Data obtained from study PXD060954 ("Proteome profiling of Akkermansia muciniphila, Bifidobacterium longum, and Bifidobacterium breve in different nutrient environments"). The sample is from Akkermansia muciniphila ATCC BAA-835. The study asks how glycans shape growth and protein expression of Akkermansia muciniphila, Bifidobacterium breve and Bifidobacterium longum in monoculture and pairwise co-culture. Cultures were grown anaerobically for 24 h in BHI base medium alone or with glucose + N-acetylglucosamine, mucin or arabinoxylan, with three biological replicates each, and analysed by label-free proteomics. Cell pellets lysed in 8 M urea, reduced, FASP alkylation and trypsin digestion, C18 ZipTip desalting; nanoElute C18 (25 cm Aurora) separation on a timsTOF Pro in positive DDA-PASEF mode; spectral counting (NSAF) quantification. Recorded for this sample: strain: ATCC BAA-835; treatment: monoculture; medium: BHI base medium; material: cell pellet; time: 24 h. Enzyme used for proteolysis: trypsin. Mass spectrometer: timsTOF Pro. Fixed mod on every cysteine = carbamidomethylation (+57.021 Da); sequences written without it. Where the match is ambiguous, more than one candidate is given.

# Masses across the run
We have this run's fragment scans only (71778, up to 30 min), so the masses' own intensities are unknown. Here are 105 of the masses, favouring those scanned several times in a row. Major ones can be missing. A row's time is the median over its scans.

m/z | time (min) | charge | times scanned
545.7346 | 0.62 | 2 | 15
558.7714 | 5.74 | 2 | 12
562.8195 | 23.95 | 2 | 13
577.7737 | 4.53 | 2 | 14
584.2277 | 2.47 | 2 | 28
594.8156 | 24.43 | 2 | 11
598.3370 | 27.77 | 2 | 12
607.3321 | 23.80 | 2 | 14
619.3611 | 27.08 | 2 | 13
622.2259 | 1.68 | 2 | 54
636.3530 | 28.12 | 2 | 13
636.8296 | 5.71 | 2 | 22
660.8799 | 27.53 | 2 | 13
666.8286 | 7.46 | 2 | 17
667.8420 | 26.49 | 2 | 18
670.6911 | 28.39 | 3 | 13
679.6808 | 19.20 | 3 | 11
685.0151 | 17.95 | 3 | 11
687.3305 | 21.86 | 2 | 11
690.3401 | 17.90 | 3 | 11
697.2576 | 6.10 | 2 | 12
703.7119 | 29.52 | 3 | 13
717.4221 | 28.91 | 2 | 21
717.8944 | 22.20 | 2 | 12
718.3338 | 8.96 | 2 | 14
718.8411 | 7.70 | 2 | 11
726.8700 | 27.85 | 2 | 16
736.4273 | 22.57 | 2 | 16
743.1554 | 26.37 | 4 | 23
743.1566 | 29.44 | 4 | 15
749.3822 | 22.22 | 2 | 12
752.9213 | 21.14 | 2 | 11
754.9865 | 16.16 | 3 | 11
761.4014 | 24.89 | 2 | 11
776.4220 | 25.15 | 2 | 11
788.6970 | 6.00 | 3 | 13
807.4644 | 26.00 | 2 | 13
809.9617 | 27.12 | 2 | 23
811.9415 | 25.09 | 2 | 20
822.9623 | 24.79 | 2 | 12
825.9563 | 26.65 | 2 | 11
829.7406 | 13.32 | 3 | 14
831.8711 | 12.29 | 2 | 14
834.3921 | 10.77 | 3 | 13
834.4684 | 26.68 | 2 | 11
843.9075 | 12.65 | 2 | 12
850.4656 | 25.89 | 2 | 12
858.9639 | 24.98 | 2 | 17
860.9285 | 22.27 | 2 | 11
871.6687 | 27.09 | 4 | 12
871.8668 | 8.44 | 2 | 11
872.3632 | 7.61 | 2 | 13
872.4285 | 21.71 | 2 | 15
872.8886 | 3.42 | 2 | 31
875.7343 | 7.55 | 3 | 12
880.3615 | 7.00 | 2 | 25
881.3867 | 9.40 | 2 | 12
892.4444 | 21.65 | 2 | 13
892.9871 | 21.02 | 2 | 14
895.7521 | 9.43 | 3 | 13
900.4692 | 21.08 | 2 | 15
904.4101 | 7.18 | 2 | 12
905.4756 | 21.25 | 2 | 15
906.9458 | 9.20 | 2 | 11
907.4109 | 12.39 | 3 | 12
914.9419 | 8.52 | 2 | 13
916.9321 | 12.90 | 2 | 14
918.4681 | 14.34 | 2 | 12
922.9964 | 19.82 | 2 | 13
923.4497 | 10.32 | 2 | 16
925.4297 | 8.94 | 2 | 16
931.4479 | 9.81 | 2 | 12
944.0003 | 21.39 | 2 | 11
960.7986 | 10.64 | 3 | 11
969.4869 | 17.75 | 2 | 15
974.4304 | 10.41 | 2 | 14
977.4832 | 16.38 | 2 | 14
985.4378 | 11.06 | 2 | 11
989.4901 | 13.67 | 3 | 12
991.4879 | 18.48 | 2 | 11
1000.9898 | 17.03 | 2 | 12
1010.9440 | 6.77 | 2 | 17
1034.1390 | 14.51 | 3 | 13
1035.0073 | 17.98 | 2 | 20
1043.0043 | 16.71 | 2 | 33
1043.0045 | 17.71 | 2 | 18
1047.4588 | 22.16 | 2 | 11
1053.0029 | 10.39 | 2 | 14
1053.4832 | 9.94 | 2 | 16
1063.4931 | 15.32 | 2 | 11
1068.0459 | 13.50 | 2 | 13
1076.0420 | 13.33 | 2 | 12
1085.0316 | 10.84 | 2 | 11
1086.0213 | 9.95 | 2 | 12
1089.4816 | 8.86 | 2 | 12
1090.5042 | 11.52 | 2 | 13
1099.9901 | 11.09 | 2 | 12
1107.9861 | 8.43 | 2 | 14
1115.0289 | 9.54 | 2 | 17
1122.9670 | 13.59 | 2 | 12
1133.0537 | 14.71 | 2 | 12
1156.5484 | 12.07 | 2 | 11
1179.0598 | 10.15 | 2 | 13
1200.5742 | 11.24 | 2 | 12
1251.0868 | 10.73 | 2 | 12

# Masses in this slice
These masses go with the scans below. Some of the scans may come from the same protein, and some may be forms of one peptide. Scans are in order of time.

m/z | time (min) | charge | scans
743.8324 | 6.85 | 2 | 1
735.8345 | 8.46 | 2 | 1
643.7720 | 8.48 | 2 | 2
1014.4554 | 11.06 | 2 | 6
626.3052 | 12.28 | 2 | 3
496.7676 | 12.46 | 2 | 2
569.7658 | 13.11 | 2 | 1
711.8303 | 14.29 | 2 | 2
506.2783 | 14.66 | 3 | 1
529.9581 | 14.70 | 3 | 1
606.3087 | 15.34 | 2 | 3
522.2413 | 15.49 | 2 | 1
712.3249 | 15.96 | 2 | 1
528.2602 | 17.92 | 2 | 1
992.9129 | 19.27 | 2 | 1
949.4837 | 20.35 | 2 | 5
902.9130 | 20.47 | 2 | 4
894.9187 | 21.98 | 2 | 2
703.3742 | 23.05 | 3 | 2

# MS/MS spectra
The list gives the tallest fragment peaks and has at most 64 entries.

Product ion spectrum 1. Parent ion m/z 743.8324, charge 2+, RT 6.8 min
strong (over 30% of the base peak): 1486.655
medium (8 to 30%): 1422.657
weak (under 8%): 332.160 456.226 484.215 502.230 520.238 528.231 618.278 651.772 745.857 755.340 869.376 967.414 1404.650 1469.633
Potential peptides: {"AIM[Oxidation]TSPDHPSGSDR": "90%"}
Source protein: 3-deoxy-manno-octulosonate cytidylyltransferase (kdsB, B2ULW9)
Fragment matches:
b3 332.160
y9^2 484.215
b5-H2O 502.230
b5 520.238
y6 618.278
y12^2 651.772
y7 755.340
b8 869.376
y9 967.414
p 1486.655

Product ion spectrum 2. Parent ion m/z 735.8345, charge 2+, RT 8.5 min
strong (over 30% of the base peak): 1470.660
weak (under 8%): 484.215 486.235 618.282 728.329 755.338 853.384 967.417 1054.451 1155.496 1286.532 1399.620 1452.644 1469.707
Against scan 1, this peptide measures about 16.00 Da lighter. The peaks in common include that scan's y6, y7, y9 and y9^2. Moved by the same mass: scan 1's b8 to 853.384.
Potential peptides: {"AIMTSPDHPSGSDR": "99%"}
Source protein: 3-deoxy-manno-octulosonate cytidylyltransferase (kdsB, B2ULW9)
Fragment matches:
y9^2 484.215
b5-H2O 486.235
y6 618.282
y7 755.338
b8 853.384
y9 967.417
y10 1054.451
y11 1155.496
y12 1286.532
y13 1399.620
p 1470.660

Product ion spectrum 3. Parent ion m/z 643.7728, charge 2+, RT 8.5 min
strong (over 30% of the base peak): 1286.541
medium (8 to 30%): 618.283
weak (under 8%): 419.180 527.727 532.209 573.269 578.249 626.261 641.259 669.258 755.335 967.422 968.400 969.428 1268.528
Compared with scan 2, the neutral mass is about 184.12 Da lighter. Shared peaks include scan 2's y6, y7 and y9. Shifted by that mass: scan 2's b8 to 669.258 (b6 here).
Potential peptides: {"MTSPDHPSGSDR": "90%"}
Source protein: 3-deoxy-manno-octulosonate cytidylyltransferase (kdsB, B2ULW9)
Fragment matches:
y10^2 527.727
b5 532.209
y11^2 578.249
y6 618.283
b6 669.258
y7 755.335
y9 967.422
p 1286.541

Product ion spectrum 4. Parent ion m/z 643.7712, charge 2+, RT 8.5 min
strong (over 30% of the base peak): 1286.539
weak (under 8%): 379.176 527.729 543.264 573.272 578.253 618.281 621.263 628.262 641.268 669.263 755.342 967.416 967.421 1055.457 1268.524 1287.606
The same precursor as scan 3 and at about the same time. The peaks in common include scan 3's b6, y6, y7, y9, y10^2 and y11^2.
Potential peptides: {"MTSPDHPSGSDR": "90%"}
Source protein: 3-deoxy-manno-octulosonate cytidylyltransferase (kdsB, B2ULW9)
Fragment matches:
y10^2 527.729
y11^2 578.253
y6 618.281
a6 641.268
b6 669.263
y7 755.342
y9 967.421
p 1286.539

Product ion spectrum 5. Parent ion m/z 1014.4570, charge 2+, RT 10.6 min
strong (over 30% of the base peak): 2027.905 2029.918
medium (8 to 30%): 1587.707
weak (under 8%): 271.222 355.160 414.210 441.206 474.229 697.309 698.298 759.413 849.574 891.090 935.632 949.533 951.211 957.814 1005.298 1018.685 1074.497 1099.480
Potential peptides: no confident match

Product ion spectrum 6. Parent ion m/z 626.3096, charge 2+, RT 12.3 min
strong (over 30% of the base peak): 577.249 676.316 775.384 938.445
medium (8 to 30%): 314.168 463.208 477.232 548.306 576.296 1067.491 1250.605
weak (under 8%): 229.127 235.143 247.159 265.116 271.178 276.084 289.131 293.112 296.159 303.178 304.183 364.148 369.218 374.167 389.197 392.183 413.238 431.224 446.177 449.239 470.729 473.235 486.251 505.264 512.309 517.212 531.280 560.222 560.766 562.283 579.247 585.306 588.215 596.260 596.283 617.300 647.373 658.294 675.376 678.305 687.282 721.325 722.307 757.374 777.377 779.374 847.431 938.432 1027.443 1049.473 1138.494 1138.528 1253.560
Potential peptides: {"LAEYVVNCGAR": "99%"}
Source protein: Na+/H+ antiporter (Amuc_1617, B2ULZ3)
Fragment matches:
y2-NH3 229.127
int EY-CO 265.116
y5^2 289.131
int EY 293.112
b3-H2O 296.159
y3 303.178
b3 314.168
int AEY 364.148
int EYV-H2O 374.167
int EYV 392.183
y4-NH3 446.177
a4 449.239
y4 463.208
b4 477.232
a5 548.306
y5-NH3 560.222
y10-H2O^2 560.766
b5 576.296
y5 577.249
p-H2O^2 617.300
a6 647.373
b6 675.376
y6 676.316
y7 775.384
y8 938.445
y9-H2O 1049.473
y9 1067.491
y10 1138.528

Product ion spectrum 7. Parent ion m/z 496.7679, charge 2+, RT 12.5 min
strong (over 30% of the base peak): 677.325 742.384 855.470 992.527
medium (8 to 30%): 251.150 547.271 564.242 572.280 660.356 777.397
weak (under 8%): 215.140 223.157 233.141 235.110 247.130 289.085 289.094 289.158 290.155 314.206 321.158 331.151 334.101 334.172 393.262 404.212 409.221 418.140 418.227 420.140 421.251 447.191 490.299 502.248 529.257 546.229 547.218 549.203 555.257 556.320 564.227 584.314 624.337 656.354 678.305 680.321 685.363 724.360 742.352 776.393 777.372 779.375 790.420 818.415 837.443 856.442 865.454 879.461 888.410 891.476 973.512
Potential peptides: {"HLGIYAYR": "99%"}
Source protein: 3-deoxy-manno-octulosonate cytidylyltransferase (kdsB, B2ULW9)
Fragment matches:
a2 223.157
b2-H2O 233.141
b2 251.150
y2-NH3 321.158
int GIY 334.172
a4 393.262
y3 409.221
b4 421.251
y4-NH3 555.257
a5 556.320
y4 572.280
b5 584.314
y5 685.363
y6 742.384
a7 790.420
b7 818.415
y7 855.470
p 992.527
Likely co-fragmented peptide: TLVICGAEK, 2+, precursor 495.77. Ions: b2 215.140, b3 314.206, y4 404.212, y5 564.242, y6 677.325, y7 776.393

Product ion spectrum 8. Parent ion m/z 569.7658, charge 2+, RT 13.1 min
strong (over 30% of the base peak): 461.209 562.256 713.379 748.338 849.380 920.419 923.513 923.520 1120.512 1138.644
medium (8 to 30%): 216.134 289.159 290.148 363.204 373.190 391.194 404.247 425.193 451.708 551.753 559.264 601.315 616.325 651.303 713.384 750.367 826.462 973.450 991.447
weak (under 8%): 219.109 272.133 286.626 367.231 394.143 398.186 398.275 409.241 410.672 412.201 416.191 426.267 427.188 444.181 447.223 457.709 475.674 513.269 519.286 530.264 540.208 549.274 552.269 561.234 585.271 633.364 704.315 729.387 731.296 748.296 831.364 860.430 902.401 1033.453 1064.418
Potential peptides: {"FAATWTGDNR": "99%"}
Source protein: Alpha-glucosidase (Amuc_1870, B2UN73)
Fragment matches:
b2 219.109
y2-NH3 272.133
y2 289.159
b3 290.148
b4-H2O 373.190
b4 391.194
y7-H2O^2 416.191
y7^2 425.193
y4-NH3 444.181
y8-H2O^2 451.708
y4 461.209
b5-H2O 559.264
y5 562.256
y6-NH3 731.296
y6 748.338
y7-H2O 831.364
y7 849.380
y8-H2O 902.401
y8 920.419
y9-H2O 973.450
y9 991.447

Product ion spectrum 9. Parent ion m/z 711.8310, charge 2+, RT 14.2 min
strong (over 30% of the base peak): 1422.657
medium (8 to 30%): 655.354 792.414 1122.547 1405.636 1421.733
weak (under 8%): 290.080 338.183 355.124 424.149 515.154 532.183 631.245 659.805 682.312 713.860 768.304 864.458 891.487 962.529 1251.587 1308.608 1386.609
Potential peptides: {"NGECAVHGFLYR": "99%"}
Source protein: Alpha-glucosidase (Amuc_1870, B2UN73)
Fragment matches:
y2 338.183
b5-NH3 515.154
b5 532.183
b6 631.245
y5 655.354
b7 768.304
y6 792.414
y7 891.487
y8 962.529
y9 1122.547
y10 1251.587
y11 1308.608
p 1422.657

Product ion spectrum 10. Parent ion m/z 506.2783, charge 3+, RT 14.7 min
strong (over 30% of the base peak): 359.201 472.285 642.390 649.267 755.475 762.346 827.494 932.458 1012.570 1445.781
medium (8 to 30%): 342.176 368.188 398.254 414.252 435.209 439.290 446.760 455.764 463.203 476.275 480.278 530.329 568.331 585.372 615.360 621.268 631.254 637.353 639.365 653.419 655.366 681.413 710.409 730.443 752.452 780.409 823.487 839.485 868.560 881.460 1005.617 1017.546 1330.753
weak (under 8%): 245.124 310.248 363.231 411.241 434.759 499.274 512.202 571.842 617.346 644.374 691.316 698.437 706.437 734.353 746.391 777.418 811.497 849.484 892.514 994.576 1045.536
Potential peptides: {"ADTSHHIIGLIPSR": "99%"}
Source protein: 3-deoxy-manno-octulosonate cytidylyltransferase (kdsB, B2ULW9)
Fragment matches:
y2-NH3 245.124
y3-NH3 342.176
y3 359.201
int TSHH 463.203
y4 472.285
b5 512.202
y10^2 571.842
y5 585.372
y11^2 615.360
a6 621.268
b6-H2O 631.254
y6 642.390
b6 649.267
a7 734.353
y7 755.475
b7 762.346
y8 868.560
b9 932.458
y9 1005.617
a10 1017.546
b10 1045.536
y12 1330.753
y13 1445.781

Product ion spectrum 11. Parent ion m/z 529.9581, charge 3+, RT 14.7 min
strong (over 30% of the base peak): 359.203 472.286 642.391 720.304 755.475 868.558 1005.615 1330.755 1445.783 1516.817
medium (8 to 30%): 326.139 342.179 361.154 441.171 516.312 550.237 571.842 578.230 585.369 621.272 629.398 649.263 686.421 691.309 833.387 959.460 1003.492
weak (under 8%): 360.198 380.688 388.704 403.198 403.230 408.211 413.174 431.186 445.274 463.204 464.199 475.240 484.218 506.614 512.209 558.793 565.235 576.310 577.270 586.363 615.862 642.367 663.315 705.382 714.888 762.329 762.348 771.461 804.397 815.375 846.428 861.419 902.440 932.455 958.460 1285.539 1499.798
Compared with scan 10, this peptide measures about 71.04 Da heavier. Recurring here: scan 10's y5, y6, y7, y8, y9, y10^2, y12 and y13. Shifted by that mass: scan 10's b6 to 720.304 (b7 here), b7 to 833.387 (b8 here), b9 to 1003.492 (b10 here).
Potential peptides: {"AADTSHHIIGLIPSR": "99%"}
Source protein: 3-deoxy-manno-octulosonate cytidylyltransferase (kdsB, B2ULW9)
Fragment matches:
y3-NH3 342.179
y3 359.203
int DTSH 441.171
int TSHH 463.204
y4 472.286
int SHHI 475.240
b11^2 558.793
b6-H2O 565.235
y10^2 571.842
y5 585.369
y6 642.391
y13-NH3^2 714.888
b7 720.304
y7 755.475
b8-H2O 815.375
b8 833.387
y8 868.558
b10 1003.492
y9 1005.615
y12 1330.755
y13 1445.783
y14-NH3 1499.798
y14 1516.817

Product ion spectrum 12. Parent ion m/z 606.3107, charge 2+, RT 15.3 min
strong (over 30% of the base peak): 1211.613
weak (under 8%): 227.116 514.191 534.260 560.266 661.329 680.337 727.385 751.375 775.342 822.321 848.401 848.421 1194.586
Potential peptides: {"RDFLENYVR": "90%"}
Source protein: 3-deoxy-manno-octulosonate cytidylyltransferase (kdsB, B2ULW9)
Fragment matches:
y4-NH3 534.260
b5 661.329
y5 680.337
p 1211.613

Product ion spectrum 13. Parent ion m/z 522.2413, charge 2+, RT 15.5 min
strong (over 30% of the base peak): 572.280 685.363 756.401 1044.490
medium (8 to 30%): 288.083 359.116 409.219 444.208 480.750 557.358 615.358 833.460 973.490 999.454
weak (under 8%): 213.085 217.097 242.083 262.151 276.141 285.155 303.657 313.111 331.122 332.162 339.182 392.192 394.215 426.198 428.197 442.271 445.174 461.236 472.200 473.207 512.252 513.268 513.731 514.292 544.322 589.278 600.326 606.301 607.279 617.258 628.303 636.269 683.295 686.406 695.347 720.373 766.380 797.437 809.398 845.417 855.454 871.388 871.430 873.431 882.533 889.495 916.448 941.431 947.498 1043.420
Potential peptides: {"N[Deamidated]GDALYFSR": "99%"}
Source protein: 3-deoxy-manno-octulosonate cytidylyltransferase (kdsB, B2ULW9)
Fragment matches:
y2 262.151
b3 288.083
a4 331.122
b4 359.116
y3-NH3 392.192
y3 409.219
a5 444.208
b5 472.200
p-NH3^2 513.731
y4 572.280
b6-H2O 617.258
y5 685.363
y6 756.401
y7 871.430

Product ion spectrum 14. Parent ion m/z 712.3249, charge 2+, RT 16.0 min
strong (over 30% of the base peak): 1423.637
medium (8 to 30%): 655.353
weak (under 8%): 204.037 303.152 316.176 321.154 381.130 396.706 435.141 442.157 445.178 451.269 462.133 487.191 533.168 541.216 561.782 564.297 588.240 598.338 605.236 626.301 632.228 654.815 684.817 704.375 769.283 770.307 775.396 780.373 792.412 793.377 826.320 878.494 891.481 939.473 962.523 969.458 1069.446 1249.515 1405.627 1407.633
Against scan 9, this peptide measures about 0.99 Da heavier. The peaks in common include scan 9's y5, y6, y7 and y8. Moved by the same mass: that scan's b5 to 533.168, b6 to 632.228, b7 to 769.283.
Potential peptides: {"N[Deamidated]GECAVHGFLYR": "99%"}
Source protein: Alpha-glucosidase (Amuc_1870, B2UN73)
Fragment matches:
y2-NH3 321.154
y6^2 396.706
y3 451.269
b4 462.133
b9^2 487.191
b5 533.168
y9^2 561.782
y4 598.338
y10^2 626.301
b6 632.228
y11^2 654.815
y5 655.353
b7 769.283
y6-NH3 775.396
y6 792.412
b8 826.320
y7 891.481
y8 962.523
b10-NH3 1069.446
b11 1249.515
p 1423.637

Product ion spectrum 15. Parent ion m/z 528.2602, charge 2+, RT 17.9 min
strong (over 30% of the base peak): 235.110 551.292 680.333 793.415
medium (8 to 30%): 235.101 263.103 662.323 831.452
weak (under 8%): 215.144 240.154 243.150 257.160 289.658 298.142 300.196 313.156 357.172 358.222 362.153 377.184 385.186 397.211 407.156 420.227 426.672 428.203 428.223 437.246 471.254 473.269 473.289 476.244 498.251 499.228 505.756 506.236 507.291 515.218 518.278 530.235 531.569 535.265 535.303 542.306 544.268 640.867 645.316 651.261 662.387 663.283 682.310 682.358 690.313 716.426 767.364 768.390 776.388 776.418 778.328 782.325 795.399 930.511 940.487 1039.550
Potential peptides: {"DFLENYVR": "99%"}
Source protein: 3-deoxy-manno-octulosonate cytidylyltransferase (kdsB, B2ULW9)
Fragment matches:
a2 235.110
y2-NH3 257.160
b2 263.103
int LEN 357.172
y6^2 397.211
int ENY 407.156
y3-NH3 420.227
y3 437.246
y4 551.292
y5-H2O 662.323
y5 680.333
y6-NH3 776.388
b6 782.325
y6 793.415
y7 940.487

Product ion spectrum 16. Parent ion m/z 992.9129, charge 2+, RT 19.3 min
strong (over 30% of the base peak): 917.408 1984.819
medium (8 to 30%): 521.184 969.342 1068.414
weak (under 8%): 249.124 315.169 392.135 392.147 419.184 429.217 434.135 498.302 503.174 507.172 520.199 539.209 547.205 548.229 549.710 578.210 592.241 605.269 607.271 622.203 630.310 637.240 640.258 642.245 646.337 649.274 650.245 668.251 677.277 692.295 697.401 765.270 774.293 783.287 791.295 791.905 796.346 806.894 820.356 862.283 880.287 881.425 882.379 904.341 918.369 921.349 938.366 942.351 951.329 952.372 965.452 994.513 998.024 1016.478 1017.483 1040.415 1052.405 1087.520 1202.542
Potential peptides: {"EFDEFDDAVPQSWEDR": "99%"}
Source protein: Na+/H+ antiporter (Amuc_1617, B2ULZ3)
Fragment matches:
a2 249.124
b3 392.147
y3 419.184
b4-H2O 503.174
int DEFD 507.172
b4 521.184
int FDEF 539.209
y4 605.269
a5 640.258
b5-H2O 650.245
b5 668.251
y5 692.295
b6-H2O 765.270
b6 783.287
y6 820.356
b7-H2O 880.287
y7 917.408
b8-H2O 951.329
b8 969.342
y8 1016.478
y8 iso1 1017.483
a9 1040.415
b9 1068.414
y9 1087.520
y10 1202.542
p 1984.819

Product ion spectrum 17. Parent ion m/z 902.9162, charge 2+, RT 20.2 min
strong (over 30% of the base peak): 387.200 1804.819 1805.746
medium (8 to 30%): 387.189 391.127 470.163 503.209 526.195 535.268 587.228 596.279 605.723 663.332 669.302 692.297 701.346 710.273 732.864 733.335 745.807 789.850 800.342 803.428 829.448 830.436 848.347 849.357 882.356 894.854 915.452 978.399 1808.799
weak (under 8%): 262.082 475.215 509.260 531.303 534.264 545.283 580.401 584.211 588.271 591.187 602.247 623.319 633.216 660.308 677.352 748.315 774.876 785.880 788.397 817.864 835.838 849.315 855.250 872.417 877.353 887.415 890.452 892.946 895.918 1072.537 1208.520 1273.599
Potential peptides: {"GLWNDM[Oxidation]NEPVVFPDR": "90%"}
Source protein: Alpha-glucosidase (Amuc_1870, B2UN73)
Fragment matches:
y3 387.200
y4 534.264
y13^2 817.864
y7 829.448
y9 1072.537
p 1804.819

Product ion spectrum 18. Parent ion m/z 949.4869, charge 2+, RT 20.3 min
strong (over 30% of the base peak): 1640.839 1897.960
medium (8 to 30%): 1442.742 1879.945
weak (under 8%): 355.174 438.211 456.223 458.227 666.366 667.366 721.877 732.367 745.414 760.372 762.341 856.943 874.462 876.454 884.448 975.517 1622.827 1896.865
Potential peptides: {"WAPTPLEQTESLEQLR": "90%"}
Source protein: 3-deoxy-manno-octulosonate cytidylyltransferase (kdsB, B2ULW9)
Fragment matches:
b3 355.174
b4-H2O 438.211
b4 456.223
int SLEQ 458.227
b6 666.366
y12^2 721.877
y6 745.414
y7 874.462
y8 975.517
y12 1442.742
y14-H2O 1622.827
y14 1640.839
p 1897.960

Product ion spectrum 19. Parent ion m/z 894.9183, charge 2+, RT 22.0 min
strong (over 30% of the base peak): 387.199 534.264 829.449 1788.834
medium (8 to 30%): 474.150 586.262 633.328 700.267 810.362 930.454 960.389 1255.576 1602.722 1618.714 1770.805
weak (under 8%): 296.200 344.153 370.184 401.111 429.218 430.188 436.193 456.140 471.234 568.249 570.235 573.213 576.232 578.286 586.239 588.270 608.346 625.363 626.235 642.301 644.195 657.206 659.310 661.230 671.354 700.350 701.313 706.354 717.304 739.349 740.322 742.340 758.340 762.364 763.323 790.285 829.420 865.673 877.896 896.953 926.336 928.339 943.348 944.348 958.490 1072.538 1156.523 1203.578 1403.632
Compared with scan 17, the neutral mass is about 16.00 Da lighter. Recurring here: scan 17's y3, y4, y7 and y9.
Potential peptides: {"GLWNDMNEPVVFPDR": "99%"}
Source protein: Alpha-glucosidase (Amuc_1870, B2UN73)
Fragment matches:
y3 387.199
b4 471.234
y4 534.264
b5-H2O 568.249
b5 586.262
y5 633.328
b6-NH3 700.267
b6 717.304
y7 829.449
b8-NH3 943.348
b8-NH3 iso1 944.348
y8 958.490
b8 960.389
y9 1072.538
b10 1156.523
y10 1203.578
b11 1255.576
y13 1618.714
p 1788.834

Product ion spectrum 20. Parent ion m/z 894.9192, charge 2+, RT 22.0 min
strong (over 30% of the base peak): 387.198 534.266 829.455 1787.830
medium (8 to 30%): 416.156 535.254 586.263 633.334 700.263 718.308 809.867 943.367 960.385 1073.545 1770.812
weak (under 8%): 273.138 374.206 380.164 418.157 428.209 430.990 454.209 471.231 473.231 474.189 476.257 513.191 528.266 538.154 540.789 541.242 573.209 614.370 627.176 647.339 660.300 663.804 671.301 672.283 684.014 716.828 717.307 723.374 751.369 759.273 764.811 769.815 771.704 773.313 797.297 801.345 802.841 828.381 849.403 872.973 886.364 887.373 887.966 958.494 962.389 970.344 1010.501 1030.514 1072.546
Same precursor as scan 19 and at about the same time. Shared peaks include scan 19's b6, b8, y3, y4, y5, y7, y8 and y9.
Potential peptides: {"GLWNDMNEPVVFPDR": "99%"}
Source protein: Alpha-glucosidase (Amuc_1870, B2UN73)
Fragment matches:
y3 387.198
int WND 416.156
b4-NH3 454.209
b4 471.231
y4 534.266
b5 586.263
y5 633.334
y12^2 716.828
b6 717.307
y13^2 809.867
y7 829.455
b8-NH3 943.367
y8 958.494
b8 960.385
y9 1072.546
y9 iso1 1073.545

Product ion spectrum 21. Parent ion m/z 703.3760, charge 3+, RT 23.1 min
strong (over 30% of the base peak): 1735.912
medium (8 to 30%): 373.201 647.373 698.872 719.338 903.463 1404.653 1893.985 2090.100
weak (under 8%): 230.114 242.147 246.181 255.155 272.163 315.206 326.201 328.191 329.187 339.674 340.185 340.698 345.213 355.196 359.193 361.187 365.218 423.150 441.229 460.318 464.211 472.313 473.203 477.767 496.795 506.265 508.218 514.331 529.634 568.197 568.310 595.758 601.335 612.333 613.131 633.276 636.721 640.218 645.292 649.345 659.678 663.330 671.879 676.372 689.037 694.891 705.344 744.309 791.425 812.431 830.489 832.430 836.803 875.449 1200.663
Potential peptides: {"LTGTPELPPLWALGYHQSK": "90%"}
Source protein: Alpha-glucosidase (Amuc_1870, B2UN73)
Fragment matches:
b3 272.163
int PEL 340.185
b4-H2O 355.196
y5-NH3 645.292
int PELPPL 647.373
y12^2 698.872
y6 719.338
b8-H2O 791.425
y7 832.430
y8 903.463
y15 1735.912
y17 1893.985

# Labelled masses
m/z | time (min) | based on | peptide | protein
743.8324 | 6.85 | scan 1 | AIM[Oxidation]TSPDHPSGSDR | kdsB
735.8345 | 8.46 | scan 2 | AIMTSPDHPSGSDR | kdsB
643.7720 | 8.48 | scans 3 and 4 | MTSPDHPSGSDR | kdsB
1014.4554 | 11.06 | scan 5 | unknown | -
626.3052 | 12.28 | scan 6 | LAEYVVNCGAR | Na+/H+ antiporter (B2ULZ3)
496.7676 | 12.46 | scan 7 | HLGIYAYR | kdsB
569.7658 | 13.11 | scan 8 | FAATWTGDNR | Alpha-glucosidase (B2UN73)
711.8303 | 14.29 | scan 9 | NGECAVHGFLYR | Alpha-glucosidase (B2UN73)
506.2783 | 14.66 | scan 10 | ADTSHHIIGLIPSR | kdsB
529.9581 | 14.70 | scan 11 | AADTSHHIIGLIPSR | kdsB
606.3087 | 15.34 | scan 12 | RDFLENYVR | kdsB
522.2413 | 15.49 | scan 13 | N[Deamidated]GDALYFSR | kdsB
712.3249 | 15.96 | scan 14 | N[Deamidated]GECAVHGFLYR | Alpha-glucosidase (B2UN73)
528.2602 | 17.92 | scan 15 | DFLENYVR | kdsB
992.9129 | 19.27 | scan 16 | EFDEFDDAVPQSWEDR | Na+/H+ antiporter (B2ULZ3)
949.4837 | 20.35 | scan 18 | WAPTPLEQTESLEQLR | kdsB
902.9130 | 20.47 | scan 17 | GLWNDM[Oxidation]NEPVVFPDR | Alpha-glucosidase (B2UN73)
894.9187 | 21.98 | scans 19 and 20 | GLWNDMNEPVVFPDR | Alpha-glucosidase (B2UN73)
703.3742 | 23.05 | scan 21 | LTGTPELPPLWALGYHQSK | Alpha-glucosidase (B2UN73)

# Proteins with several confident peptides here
- Scans 1, 2, 3, 4, 7, 10, 11, 12, 13, 15 and 18: 9 peptides of 3-deoxy-manno-octulosonate cytidylyltransferase (kdsB, B2ULW9). These scans cover residues 2-16, 72-85, 155-163 and 180-212 of its 249 residues.
- Scans 6 and 16: 2 peptides of Na+/H+ antiporter (Amuc_1617, B2ULZ3). These scans cover residues 208-218 and 344-359 of its 537 residues.
- Scans 8, 9, 14, 17, 19, 20 and 21: 4 peptides of Alpha-glucosidase (Amuc_1870, B2UN73). These scans cover residues 244-262, 398-412, 471-480 and 714-725 of its 798 residues.